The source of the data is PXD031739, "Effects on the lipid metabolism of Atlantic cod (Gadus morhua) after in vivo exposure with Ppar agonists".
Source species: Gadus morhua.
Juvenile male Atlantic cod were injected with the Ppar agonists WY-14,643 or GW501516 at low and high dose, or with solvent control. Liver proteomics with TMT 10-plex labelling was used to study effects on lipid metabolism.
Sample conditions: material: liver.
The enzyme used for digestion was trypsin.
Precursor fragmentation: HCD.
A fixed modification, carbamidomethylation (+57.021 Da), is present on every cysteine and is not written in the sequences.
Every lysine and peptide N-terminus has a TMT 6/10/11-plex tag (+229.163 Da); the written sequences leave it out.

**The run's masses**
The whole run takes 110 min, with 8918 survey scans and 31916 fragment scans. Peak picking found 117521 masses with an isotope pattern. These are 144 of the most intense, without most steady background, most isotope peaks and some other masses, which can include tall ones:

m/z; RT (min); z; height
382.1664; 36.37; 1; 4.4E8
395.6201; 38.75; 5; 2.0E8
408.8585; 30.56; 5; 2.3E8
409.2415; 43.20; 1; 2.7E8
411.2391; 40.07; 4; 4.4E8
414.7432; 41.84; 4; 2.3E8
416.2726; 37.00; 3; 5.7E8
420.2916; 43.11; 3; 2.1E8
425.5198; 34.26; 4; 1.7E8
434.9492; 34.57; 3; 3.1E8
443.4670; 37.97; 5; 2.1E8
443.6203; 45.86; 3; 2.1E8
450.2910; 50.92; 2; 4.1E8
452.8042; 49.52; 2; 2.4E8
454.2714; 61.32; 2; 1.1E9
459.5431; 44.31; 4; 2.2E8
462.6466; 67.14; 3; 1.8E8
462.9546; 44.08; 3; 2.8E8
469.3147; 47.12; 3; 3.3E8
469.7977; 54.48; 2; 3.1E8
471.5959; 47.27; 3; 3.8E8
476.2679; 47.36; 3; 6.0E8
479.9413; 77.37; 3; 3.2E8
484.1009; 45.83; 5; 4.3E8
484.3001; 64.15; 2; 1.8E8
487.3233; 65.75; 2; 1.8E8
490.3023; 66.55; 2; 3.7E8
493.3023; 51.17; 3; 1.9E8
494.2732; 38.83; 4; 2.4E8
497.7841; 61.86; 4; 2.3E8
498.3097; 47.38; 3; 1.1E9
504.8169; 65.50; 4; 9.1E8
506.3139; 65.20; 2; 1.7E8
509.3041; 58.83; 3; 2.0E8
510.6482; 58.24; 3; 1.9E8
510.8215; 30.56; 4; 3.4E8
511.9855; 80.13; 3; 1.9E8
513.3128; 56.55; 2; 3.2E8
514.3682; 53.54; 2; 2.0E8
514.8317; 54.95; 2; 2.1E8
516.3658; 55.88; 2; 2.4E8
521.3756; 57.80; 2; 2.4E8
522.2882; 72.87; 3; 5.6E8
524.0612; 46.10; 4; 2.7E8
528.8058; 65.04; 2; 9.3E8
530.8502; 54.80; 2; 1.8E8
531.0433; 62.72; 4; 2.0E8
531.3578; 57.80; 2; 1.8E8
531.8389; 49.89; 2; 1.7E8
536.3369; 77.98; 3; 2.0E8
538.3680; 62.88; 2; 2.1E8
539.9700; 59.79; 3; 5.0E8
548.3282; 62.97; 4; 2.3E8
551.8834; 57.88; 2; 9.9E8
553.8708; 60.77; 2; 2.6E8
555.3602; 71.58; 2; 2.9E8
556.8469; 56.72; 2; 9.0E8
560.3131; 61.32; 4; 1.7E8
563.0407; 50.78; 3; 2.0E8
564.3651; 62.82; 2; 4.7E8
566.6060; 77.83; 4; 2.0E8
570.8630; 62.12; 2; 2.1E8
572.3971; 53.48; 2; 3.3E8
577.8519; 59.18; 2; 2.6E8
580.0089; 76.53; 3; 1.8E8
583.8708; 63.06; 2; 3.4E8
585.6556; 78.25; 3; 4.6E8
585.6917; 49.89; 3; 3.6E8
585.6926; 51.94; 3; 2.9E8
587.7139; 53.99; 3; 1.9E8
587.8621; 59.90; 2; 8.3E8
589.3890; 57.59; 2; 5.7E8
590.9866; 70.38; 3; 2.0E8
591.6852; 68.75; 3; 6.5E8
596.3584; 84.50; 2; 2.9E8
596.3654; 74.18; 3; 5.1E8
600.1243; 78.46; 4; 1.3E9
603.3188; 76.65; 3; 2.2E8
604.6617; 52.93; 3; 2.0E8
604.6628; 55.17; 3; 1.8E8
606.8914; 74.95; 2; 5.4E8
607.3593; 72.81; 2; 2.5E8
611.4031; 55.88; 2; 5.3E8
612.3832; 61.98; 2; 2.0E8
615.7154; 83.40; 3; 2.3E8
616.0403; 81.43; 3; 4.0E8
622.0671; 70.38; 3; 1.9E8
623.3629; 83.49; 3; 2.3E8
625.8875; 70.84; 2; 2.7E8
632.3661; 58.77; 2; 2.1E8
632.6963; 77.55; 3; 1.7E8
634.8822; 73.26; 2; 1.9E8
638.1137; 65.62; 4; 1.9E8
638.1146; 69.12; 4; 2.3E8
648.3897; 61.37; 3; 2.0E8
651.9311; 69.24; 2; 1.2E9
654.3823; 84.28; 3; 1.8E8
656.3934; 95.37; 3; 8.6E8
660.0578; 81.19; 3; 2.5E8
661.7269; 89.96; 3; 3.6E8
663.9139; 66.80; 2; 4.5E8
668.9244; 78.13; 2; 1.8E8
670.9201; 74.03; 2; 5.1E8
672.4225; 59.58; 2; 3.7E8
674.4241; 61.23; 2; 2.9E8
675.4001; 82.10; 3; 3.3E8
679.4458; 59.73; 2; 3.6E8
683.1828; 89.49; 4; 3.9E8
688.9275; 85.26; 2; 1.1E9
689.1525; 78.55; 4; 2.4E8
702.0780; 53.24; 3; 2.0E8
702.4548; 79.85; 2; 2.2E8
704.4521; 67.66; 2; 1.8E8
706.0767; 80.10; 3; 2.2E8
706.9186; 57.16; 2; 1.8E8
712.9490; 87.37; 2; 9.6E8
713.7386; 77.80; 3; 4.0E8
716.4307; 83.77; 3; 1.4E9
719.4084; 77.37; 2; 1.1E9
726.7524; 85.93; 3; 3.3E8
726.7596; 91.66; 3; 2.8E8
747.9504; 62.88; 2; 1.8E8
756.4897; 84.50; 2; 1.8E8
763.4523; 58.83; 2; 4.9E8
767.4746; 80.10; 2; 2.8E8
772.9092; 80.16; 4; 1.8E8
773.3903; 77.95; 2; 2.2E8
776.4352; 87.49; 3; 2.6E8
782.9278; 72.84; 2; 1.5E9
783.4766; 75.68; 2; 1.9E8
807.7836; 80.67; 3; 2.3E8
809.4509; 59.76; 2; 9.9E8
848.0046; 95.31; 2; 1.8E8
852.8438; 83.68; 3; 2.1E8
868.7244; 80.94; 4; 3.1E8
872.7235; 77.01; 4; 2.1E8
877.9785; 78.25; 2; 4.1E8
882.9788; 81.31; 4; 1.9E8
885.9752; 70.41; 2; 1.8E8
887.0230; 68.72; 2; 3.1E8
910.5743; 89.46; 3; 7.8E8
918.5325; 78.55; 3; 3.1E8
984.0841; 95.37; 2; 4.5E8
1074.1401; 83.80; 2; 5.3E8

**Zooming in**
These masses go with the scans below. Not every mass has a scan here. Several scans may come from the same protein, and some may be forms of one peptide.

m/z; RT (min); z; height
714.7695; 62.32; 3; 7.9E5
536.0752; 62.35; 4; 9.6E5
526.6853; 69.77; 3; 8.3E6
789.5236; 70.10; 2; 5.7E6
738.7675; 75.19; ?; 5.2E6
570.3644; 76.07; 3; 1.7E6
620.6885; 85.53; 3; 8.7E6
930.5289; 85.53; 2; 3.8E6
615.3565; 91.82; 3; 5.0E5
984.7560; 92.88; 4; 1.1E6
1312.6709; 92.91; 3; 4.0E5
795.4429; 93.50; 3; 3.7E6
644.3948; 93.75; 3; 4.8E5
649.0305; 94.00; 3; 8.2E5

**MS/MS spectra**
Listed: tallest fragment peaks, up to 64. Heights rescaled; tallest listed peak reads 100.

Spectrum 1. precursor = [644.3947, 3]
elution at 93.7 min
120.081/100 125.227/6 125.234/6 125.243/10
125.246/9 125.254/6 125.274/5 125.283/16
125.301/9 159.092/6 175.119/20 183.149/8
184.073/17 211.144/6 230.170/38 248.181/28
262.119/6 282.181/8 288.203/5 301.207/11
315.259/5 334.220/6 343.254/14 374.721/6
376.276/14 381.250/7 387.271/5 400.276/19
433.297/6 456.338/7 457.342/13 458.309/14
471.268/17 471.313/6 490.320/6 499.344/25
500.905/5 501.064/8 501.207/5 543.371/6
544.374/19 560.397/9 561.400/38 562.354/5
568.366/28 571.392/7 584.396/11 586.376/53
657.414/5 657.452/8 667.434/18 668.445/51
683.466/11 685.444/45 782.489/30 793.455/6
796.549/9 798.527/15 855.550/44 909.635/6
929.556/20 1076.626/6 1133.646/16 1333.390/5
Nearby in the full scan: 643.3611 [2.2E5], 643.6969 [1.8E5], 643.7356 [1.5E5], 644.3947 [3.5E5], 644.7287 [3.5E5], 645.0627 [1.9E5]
What each peak is: 175.119 y1 +R, 288.203 y2 +I, 387.271 y3 +V, 458.309 y4 +A, 571.392 y5 +L, 668.445 y6 +P, 782.489 y7 +N, 929.556 y8 +F, 1076.626 y9 +F, 1133.646 y10 +G, 301.207 b1 +A, 400.276 b2 +V, 499.344 b3 +V, 586.376 b4 +S, 685.444 b5 +V, 798.527 b6 +L, 855.550 b7 +G, 568.366 b4-H2O, 667.434 b5-H2O, 657.452 a5, 183.149 int. PL-CO, 211.144 int. PL, 262.119 int. FN, 282.181 int. PLA, 381.250 int. PLAV, 120.081 immonium F, 230.170 intact tag
Candidate peptides:
1. AVVSVLGFFNPLAVIR [0.99]
From: (Lyso)-N-acylphosphatidylethanolamine lipase (abhd4, A0A8C4Z4D4)

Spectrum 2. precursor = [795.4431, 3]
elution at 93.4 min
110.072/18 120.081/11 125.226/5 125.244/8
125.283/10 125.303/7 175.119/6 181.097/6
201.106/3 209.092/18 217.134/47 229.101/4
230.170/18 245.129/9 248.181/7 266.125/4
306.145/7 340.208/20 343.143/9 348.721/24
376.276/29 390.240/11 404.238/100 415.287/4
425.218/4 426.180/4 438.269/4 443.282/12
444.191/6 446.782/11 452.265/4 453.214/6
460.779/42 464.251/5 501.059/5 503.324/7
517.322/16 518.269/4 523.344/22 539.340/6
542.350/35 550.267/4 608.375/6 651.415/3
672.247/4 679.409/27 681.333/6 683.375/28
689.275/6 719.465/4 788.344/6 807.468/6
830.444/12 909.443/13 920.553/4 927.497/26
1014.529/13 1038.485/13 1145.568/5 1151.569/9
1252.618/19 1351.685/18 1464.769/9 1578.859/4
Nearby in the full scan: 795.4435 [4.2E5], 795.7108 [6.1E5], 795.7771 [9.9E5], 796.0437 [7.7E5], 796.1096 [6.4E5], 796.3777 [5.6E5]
What each peak is: 175.119 y1 +R, 518.269 y5, 681.333 y6 +Y, 909.443 y8 +DL, 1038.485 y9 +E, 1151.569 y10 +L, 1252.618 y11 +T, 1351.685 y12 +V, 1464.769 y13 +I, 443.282 b2 +NV, 542.350 b3 +V, 679.409 b4 +H, 340.208 b4++, 807.468 b5 +Q, 404.238 b5++, 920.553 b6 +L, 460.779 b6++, 517.322 b7++ +I, 452.265 b6-NH3++, 608.375 b9-H2O++, 415.287 a2, 651.415 a4, 266.125 int. HQ, 110.072 immonium H, 230.170 intact tag
Candidate peptides:
1. NVVHQLIVTLEDLYNGATR [0.99]
From: DnaJ heat shock protein family (Hsp40) member A1 (DNAJA1, A0A8C4ZXN8)

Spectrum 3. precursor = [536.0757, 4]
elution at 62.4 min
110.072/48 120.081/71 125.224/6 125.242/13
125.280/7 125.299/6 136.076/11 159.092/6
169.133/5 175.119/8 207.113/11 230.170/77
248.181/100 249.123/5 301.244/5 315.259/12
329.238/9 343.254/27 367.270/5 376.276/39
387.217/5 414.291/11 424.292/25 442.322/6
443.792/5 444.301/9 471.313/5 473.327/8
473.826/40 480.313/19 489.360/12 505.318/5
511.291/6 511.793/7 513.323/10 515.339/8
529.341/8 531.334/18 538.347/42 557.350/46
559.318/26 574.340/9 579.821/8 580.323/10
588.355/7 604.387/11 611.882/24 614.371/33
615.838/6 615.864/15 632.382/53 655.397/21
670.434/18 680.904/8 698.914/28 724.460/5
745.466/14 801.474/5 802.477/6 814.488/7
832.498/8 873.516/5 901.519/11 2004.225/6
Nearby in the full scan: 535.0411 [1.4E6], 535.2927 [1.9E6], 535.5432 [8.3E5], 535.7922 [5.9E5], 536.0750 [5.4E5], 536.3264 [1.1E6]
What each peak is: 376.276 y1 +K, 367.270 y2++ +K, 424.292 y3++ +N, 473.826 y4++ +V, 538.347 y5++ +E, 611.882 y6++ +F, 655.397 y7++ +S, 698.914 y8++ +S, 343.254 b1 +L, 444.301 b2 +T, 531.334 b3 +S, 632.382 b4 +T, 745.466 b5 +L, 832.498 b6 +S, 529.341 y5-H2O++, 513.323 b3-H2O, 614.371 b4-H2O, 814.488 b6-H2O, 901.519 b7-H2O, 315.259 a1, 604.387 a4, 120.081 immonium F, 230.170 intact tag
Candidate peptides:
1. LTSTLSSFEVNKK [0.99]
From: Tubulin folding cofactor B (A0A8C5F648)

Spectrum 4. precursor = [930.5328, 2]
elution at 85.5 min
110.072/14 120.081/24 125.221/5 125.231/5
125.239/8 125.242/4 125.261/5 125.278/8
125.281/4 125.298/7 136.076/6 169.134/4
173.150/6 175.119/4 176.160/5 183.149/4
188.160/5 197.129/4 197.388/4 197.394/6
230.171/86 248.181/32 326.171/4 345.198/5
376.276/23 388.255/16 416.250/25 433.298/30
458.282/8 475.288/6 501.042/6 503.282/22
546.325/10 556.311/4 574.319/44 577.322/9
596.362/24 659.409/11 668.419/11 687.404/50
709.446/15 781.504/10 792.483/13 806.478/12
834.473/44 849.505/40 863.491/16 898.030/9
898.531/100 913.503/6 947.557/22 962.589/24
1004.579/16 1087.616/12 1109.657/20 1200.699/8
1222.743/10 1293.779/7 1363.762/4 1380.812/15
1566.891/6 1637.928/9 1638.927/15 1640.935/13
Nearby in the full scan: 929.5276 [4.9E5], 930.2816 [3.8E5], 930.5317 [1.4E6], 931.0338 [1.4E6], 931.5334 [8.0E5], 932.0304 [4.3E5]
What each peak is: 376.276 y1 +K, 433.298 y2 +G, 596.362 y3 +Y, 709.446 y4 +L, 913.503 y6 +GM(+15.99), 416.250 b1 +W, 503.282 b2 +S, 574.319 b3 +A, 687.404 b4 +L, 834.473 b5 +F, 947.557 b6 +L, 1004.579 b7 +G, 792.483 y5-CH4SO, 849.505 y6-CH4SO, 962.589 y7-CH4SO, 1109.657 y8-CH4SO, 1222.743 y9-CH4SO, 1293.779 y10-CH4SO, 1380.812 y11-CH4SO, 556.311 b3-H2O, 1087.616 b8-CH4SO, 1200.699 b9-CH4SO, 1363.762 b10-CH4SO, 388.255 a1, 475.288 a2, 546.325 a3, 659.409 a4, 806.478 a5, 898.531 precursor-CH4SO++, 120.081 immonium F, 136.076 immonium Y, 230.171 intact tag
Candidate peptides:
1. WSALFLGM(+15.99)LYGK [0.99]
From: ATP synthase F(0) complex subunit e, mitochondrial (atp5me, A0A8C5AYB7)

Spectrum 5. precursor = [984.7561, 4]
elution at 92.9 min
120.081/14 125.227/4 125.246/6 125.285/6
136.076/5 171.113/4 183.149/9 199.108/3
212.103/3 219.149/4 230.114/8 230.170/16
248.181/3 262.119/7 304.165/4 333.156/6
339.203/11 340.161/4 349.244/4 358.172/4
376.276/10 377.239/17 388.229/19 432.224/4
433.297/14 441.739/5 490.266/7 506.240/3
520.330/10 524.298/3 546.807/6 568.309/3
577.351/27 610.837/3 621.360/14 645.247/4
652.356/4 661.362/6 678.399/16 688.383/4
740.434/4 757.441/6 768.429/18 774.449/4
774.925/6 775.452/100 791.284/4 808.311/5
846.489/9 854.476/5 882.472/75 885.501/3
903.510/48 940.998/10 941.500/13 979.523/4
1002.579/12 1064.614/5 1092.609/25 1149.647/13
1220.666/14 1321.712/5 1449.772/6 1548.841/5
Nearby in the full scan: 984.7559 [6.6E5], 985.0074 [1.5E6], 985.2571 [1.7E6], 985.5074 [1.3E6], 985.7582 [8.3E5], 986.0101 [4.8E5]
What each peak is: 376.276 y1 +K, 433.297 y2 +G, 520.330 y3 +S, 577.351 y4 +G, 678.399 y5 +T, 775.452 y6 +P, 388.229 y6++, 846.489 y7 +A, 903.510 y8 +G, 1002.579 y9 +V, 1149.647 y10 +F, 377.239 b1 +F, 621.360 b3 +PF, 768.429 b4 +F, 882.472 b5 +N, 979.523 b6 +P, 1092.609 b7 +I, 1220.666 b8 +Q, 1321.712 b9 +T, 1449.772 b10 +Q, 1548.841 b11 +V, 757.441 y6-H2O, 885.501 y8-H2O, 349.244 a1, 740.434 a4, 854.476 a5, 1064.614 a7, 171.113 int. AV, 199.108 int. PT, 212.103 int. NP, 230.114 int. QT, 262.119 int. FN, 304.165 int. FVG, 333.156 int. FNA, 339.203 int. PIQ, 340.161 int. QTQ-H2O, 358.172 int. QTQ, 432.224 int. VFNA, 506.240 int. PFFN, 568.309 int. PIQTQ, 120.081 immonium F, 136.076 immonium Y, 230.170 intact tag
Candidate peptides:
1. FPFFNPIQTQVFNAVYNSDDNVFVGAPTGSGK [0.99]
From: U5 small nuclear ribonucleoprotein 200 kDa helicase (SNRNP200, A0A8C4Z191)

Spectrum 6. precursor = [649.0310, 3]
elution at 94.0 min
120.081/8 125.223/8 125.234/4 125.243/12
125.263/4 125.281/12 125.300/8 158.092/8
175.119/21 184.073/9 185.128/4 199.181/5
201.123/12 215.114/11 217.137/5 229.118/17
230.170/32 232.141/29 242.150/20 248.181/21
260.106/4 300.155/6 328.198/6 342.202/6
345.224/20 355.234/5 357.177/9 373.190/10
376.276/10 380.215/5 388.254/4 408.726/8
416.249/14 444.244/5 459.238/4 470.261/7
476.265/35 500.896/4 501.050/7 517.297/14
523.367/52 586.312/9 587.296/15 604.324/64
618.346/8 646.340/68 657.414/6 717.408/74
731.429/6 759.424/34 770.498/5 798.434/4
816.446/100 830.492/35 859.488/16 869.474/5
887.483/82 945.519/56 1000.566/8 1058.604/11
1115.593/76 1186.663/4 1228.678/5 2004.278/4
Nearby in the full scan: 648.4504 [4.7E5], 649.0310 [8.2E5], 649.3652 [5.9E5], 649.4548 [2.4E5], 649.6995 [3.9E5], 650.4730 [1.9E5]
What each peak is: 175.119 y1 +R, 232.141 y2 +G, 345.224 y3 +L, 476.265 y4 +M, 604.324 y5 +Q, 717.408 y6 +L, 830.492 y7 +I, 945.519 y8 +D, 1058.604 y9 +L, 1186.663 y11 +GA, 416.249 b1 +W, 517.297 b2 +T, 646.340 b3 +E, 759.424 b4 +L, 816.446 b5 +G, 887.483 b6 +A, 1000.566 b7 +L, 1115.593 b8 +D, 1228.678 b9 +I, 158.092 y1-NH3, 215.114 y2-NH3, 328.198 y3-NH3, 459.238 y4-NH3, 587.296 y5-NH3, 798.434 b5-H2O, 869.474 b6-H2O, 388.254 a1, 618.346 a3, 731.429 a4, 859.488 a6, 185.128 int. AL, 201.123 int. LD-CO, 229.118 int. LD, 242.150 int. LQ, 260.106 int. QM, 300.155 int. ELG, 342.202 int. LDI, 355.234 int. ILQ, 357.177 int. GALD, 373.190 int. LQM, 470.261 int. DILQ, 230.170 intact tag
Candidate peptides:
1. WTELGALDILQMLGR [0.99]
From: U5 small nuclear ribonucleoprotein 200 kDa helicase (SNRNP200, A0A8C4Z191)

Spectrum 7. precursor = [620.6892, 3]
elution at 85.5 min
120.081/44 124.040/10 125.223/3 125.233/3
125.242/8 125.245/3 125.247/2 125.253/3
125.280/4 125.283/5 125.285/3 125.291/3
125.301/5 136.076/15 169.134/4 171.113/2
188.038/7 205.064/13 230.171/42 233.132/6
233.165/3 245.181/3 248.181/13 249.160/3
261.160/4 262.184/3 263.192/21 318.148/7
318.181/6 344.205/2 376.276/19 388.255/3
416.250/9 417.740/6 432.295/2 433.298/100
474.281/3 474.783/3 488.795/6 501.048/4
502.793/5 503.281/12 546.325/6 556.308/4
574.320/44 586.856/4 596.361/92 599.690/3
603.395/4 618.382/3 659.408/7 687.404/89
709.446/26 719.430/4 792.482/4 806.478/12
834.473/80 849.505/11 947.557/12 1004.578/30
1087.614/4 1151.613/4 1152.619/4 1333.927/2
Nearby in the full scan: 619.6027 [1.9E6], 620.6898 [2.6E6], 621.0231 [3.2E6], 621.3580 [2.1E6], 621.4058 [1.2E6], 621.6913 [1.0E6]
Same neutral mass as scan 4, at another charge and at about the same time. Recurring here: that scan's b4, b5, b6, b7, y1, y2, y3 and y4.
What each peak is: 376.276 y1 +K, 433.298 y2 +G, 596.361 y3 +Y, 709.446 y4 +L, 416.250 b1 +W, 503.281 b2 +S, 574.320 b3 +A, 687.404 b4 +L, 834.473 b5 +F, 947.557 b6 +L, 1004.578 b7 +G, 1151.613 b8 +M(+15.99), 792.482 y5-CH4SO, 849.505 y6-CH4SO, 556.308 b3-H2O, 1087.614 b8-CH4SO, 388.255 a1, 546.325 a3, 659.408 a4, 806.478 a5, 171.113 int. LG, 205.064 int. GM(+15.99), 233.165 int. LF-CO, 261.160 int. LF, 318.148 int. LGM(+15.99), 318.181 int. FLG, 120.081 immonium F, 136.076 immonium Y, 230.171 intact tag, 1152.619 b8 13C
Candidate peptides:
1. WSALFLGM(+15.99)LYGK [0.99]
From: ATP synthase F(0) complex subunit e, mitochondrial (atp5me, A0A8C5AYB7)

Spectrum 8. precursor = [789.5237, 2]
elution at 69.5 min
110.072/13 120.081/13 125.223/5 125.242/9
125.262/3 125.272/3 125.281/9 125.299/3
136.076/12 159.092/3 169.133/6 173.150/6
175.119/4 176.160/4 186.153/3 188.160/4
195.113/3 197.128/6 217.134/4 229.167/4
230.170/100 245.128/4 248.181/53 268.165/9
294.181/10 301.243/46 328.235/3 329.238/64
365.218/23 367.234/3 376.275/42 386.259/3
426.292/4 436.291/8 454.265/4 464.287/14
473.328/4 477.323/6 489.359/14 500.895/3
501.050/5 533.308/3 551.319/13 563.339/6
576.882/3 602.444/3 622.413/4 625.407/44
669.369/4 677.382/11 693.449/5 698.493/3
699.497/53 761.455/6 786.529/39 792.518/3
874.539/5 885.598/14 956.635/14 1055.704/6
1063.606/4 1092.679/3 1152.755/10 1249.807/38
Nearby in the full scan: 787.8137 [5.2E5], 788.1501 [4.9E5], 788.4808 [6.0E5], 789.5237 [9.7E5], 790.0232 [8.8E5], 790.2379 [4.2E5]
What each peak is: 376.275 y1 +K, 489.359 y2 +I, 602.444 y3 +L, 699.497 y4 +P, 786.529 y5 +S, 885.598 y6 +V, 956.635 y7 +A, 1055.704 y8 +V, 1152.755 y9 +P, 576.882 y9++, 1249.807 y10 +P, 625.407 y10++, 329.238 b1 +V, 426.292 b2 +P, 622.413 b4 +PV, 693.449 b5 +A, 792.518 b6 +V, 301.243 a1, 169.133 int. PV-CO, 195.113 int. PP, 197.128 int. PV, 268.165 int. PVA, 294.181 int. PPV, 365.218 int. PPVA, 367.234 int. PVAV, 454.265 int. PVAVS, 464.287 int. PPVAV, 551.319 int. PPVAVS, 230.170 intact tag
Candidate peptides:
1. VPPVAVSPLIK [0.99]
From: ATP synthase F(0) complex subunit e, mitochondrial (atp5me, A0A8C5AYB7)

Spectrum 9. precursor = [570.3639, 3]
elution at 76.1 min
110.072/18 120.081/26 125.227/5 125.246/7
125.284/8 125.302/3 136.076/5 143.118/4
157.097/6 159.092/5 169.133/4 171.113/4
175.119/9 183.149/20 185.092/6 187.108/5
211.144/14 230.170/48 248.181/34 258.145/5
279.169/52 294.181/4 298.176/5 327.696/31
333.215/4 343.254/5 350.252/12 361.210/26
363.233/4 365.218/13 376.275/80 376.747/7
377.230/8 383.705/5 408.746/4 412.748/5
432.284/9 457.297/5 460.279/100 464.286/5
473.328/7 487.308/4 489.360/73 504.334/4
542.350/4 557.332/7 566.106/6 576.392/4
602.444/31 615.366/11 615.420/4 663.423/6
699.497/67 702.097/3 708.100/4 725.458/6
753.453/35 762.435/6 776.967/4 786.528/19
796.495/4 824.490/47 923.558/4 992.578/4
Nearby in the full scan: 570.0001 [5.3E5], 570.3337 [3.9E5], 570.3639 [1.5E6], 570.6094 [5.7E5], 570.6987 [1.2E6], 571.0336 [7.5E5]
Compared with scan 8, this peptide measures about 131.04 Da heavier. The peaks in common include that scan's y1, y2, y3, y4 and y5. Shifted by that mass: that scan's b1 to 460.279 (b2 here), b2 to 557.332 (b3 here), b4 to 753.453 (b5 here), b5 to 824.490 (b6 here), b6 to 923.558 (b7 here).
What each peak is: 376.275 y1 +K, 489.360 y2 +I, 602.444 y3 +L, 699.497 y4 +P, 350.252 y4++, 786.528 y5 +S, 361.210 b1 +M, 460.279 b2 +V, 557.332 b3 +P, 753.453 b5 +PV, 824.490 b6 +A, 923.558 b7 +V, 992.578 b8-H2O, 333.215 a1, 432.284 a2, 725.458 a5, 796.495 a6, 143.118 int. VA-CO, 157.097 int. SP-CO, 171.113 int. VA, 183.149 int. PL-CO, 185.092 int. SP, 187.108 int. VS, 211.144 int. PL, 258.145 int. AVS, 294.181 int. VPP, 298.176 int. SPL, 365.218 int. PPVA, 464.286 int. PPVAV, 230.170 intact tag
Candidate peptides:
1. MVPPVAVSPLIK [0.99]
From: ATP synthase F(0) complex subunit e, mitochondrial (atp5me, A0A8C5AYB7)

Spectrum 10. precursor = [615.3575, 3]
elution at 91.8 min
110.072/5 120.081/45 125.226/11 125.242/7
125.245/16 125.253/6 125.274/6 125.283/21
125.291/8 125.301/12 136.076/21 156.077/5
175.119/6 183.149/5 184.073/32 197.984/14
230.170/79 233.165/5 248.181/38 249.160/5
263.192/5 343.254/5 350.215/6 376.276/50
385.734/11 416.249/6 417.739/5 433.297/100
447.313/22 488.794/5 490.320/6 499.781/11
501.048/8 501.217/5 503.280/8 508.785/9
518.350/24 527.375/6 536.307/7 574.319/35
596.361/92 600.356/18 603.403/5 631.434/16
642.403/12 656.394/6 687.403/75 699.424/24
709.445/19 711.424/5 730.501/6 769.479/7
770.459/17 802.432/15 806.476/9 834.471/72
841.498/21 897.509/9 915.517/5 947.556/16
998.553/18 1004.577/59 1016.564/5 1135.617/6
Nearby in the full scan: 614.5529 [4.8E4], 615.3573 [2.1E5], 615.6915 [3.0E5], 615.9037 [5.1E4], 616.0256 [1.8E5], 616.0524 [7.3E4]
Relative to scan 7, the neutral mass is about 16.00 Da lighter. The peaks in common include scan 7's b4, b5, b6, b7, y1, y2, y3 and y4. Moved by the same mass: that scan's b8 to 1135.617.
What each peak is: 376.276 y1 +K, 433.297 y2 +G, 596.361 y3 +Y, 709.445 y4 +L, 897.509 y6 +GM, 416.249 b1 +W, 503.280 b2 +S, 574.319 b3 +A, 687.403 b4 +L, 834.471 b5 +F, 947.556 b6 +L, 1004.577 b7 +G, 1135.617 b8 +M, 806.476 a5, 120.081 immonium F, 136.076 immonium Y, 230.170 intact tag
Candidate peptides:
1. WSALFLGMLYGK [0.99]
From: ATP synthase F(0) complex subunit e, mitochondrial (atp5me, A0A8C5AYB7)

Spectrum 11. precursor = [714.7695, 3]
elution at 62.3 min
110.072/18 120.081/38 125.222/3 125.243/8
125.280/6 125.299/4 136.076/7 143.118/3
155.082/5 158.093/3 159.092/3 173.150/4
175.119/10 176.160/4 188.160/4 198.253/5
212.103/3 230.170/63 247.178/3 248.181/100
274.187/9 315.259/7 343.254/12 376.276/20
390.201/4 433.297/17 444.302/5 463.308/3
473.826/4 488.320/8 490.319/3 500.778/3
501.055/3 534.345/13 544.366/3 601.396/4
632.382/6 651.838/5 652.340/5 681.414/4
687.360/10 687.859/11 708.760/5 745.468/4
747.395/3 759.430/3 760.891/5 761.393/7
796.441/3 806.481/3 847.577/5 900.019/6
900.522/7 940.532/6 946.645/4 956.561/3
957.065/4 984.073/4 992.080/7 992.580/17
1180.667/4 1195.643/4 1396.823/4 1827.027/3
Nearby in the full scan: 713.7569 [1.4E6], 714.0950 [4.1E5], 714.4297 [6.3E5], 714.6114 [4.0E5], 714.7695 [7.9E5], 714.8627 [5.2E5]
What each peak is: 376.276 y1 +K, 847.577 y3 +NK, 946.645 y4 +V, 473.826 y4++, 1396.823 y8, 900.019 y12++, 343.254 b1 +L, 444.302 b2 +T, 632.382 b4 +ST, 745.468 b5 +L, 1195.643 b9, 315.259 a1, 708.760 precursor-NH3+++, 120.081 immonium F, 230.170 intact tag, 900.522 y12++ 13C
Candidate peptides:
1. LTSTLSSFEVNKK as its M+1 isotope [0.90]
From: Tubulin folding cofactor B (A0A8C5F648)

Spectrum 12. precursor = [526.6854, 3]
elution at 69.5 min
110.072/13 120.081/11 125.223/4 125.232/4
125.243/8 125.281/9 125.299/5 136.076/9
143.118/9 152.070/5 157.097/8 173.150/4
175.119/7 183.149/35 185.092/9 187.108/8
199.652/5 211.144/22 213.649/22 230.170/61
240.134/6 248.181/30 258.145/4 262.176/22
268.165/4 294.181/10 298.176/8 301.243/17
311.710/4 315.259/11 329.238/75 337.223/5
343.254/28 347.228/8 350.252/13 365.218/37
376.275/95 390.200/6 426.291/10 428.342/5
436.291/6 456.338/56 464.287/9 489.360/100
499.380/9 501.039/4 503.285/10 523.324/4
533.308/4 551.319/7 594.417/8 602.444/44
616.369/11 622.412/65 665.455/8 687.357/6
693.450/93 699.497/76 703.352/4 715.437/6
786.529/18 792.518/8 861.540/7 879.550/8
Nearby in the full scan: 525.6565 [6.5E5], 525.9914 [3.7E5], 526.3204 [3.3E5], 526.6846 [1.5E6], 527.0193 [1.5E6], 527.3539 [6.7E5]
Same neutral mass as scan 8, at another charge and at about the same time. The peaks in common include scan 8's b4, b5, b6, y1, y2, y3, y4 and y5.
What each peak is: 376.275 y1 +K, 489.360 y2 +I, 602.444 y3 +L, 699.497 y4 +P, 350.252 y4++, 786.529 y5 +S, 329.238 b1 +V, 426.291 b2 +P, 622.412 b4 +PV, 693.450 b5 +A, 792.518 b6 +V, 879.550 b7 +S, 861.540 b7-H2O, 301.243 a1, 594.417 a4, 665.455 a5, 157.097 int. SP-CO, 183.149 int. PL-CO, 185.092 int. SP, 187.108 int. VS, 211.144 int. PL, 240.134 int. AVS-H2O, 258.145 int. AVS, 268.165 int. PVA, 294.181 int. PPV, 298.176 int. SPL, 365.218 int. PPVA, 464.287 int. PPVAV, 551.319 int. PPVAVS, 230.170 intact tag
Candidate peptides:
1. VPPVAVSPLIK [0.99]
From: ATP synthase F(0) complex subunit e, mitochondrial (atp5me, A0A8C5AYB7)

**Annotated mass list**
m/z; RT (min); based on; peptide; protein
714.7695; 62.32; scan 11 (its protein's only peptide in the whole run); LTSTLSSFEVNKK as its M+1 isotope; Tubulin folding cofactor B (A0A8C5F648) (rests on one peptide)
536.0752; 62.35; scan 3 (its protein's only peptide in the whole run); LTSTLSSFEVNKK; Tubulin folding cofactor B (A0A8C5F648) (rests on one peptide)
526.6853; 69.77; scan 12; VPPVAVSPLIK; atp5me
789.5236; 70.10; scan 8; VPPVAVSPLIK; atp5me
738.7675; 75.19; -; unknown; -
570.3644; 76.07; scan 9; MVPPVAVSPLIK; atp5me
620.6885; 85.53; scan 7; WSALFLGM(+15.99)LYGK; atp5me
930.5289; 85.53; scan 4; WSALFLGM(+15.99)LYGK; atp5me
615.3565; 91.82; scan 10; WSALFLGMLYGK; atp5me
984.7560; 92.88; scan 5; FPFFNPIQTQVFNAVYNSDDNVFVGAPTGSGK; SNRNP200
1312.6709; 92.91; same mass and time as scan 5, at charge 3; FPFFNPIQTQVFNAVYNSDDNVFVGAPTGSGK; SNRNP200
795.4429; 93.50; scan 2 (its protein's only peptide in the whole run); NVVHQLIVTLEDLYNGATR; DNAJA1 (rests on one peptide)
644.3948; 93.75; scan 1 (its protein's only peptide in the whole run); AVVSVLGFFNPLAVIR; abhd4 (rests on one peptide)
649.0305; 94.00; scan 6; WTELGALDILQMLGR; SNRNP200

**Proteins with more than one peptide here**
- Scans 4, 7, 8, 9, 10 and 12: 3 peptides of ATP synthase F(0) complex subunit e, mitochondrial (atp5me, A0A8C5AYB7). These scans cover residues 1-12 and 16-27 of its 71 residues.
- Scans 5 and 6: 2 peptides of U5 small nuclear ribonucleoprotein 200 kDa helicase (SNRNP200, A0A8C4Z191). These scans cover residues 838-852 and 1322-1353 of its 2135 residues.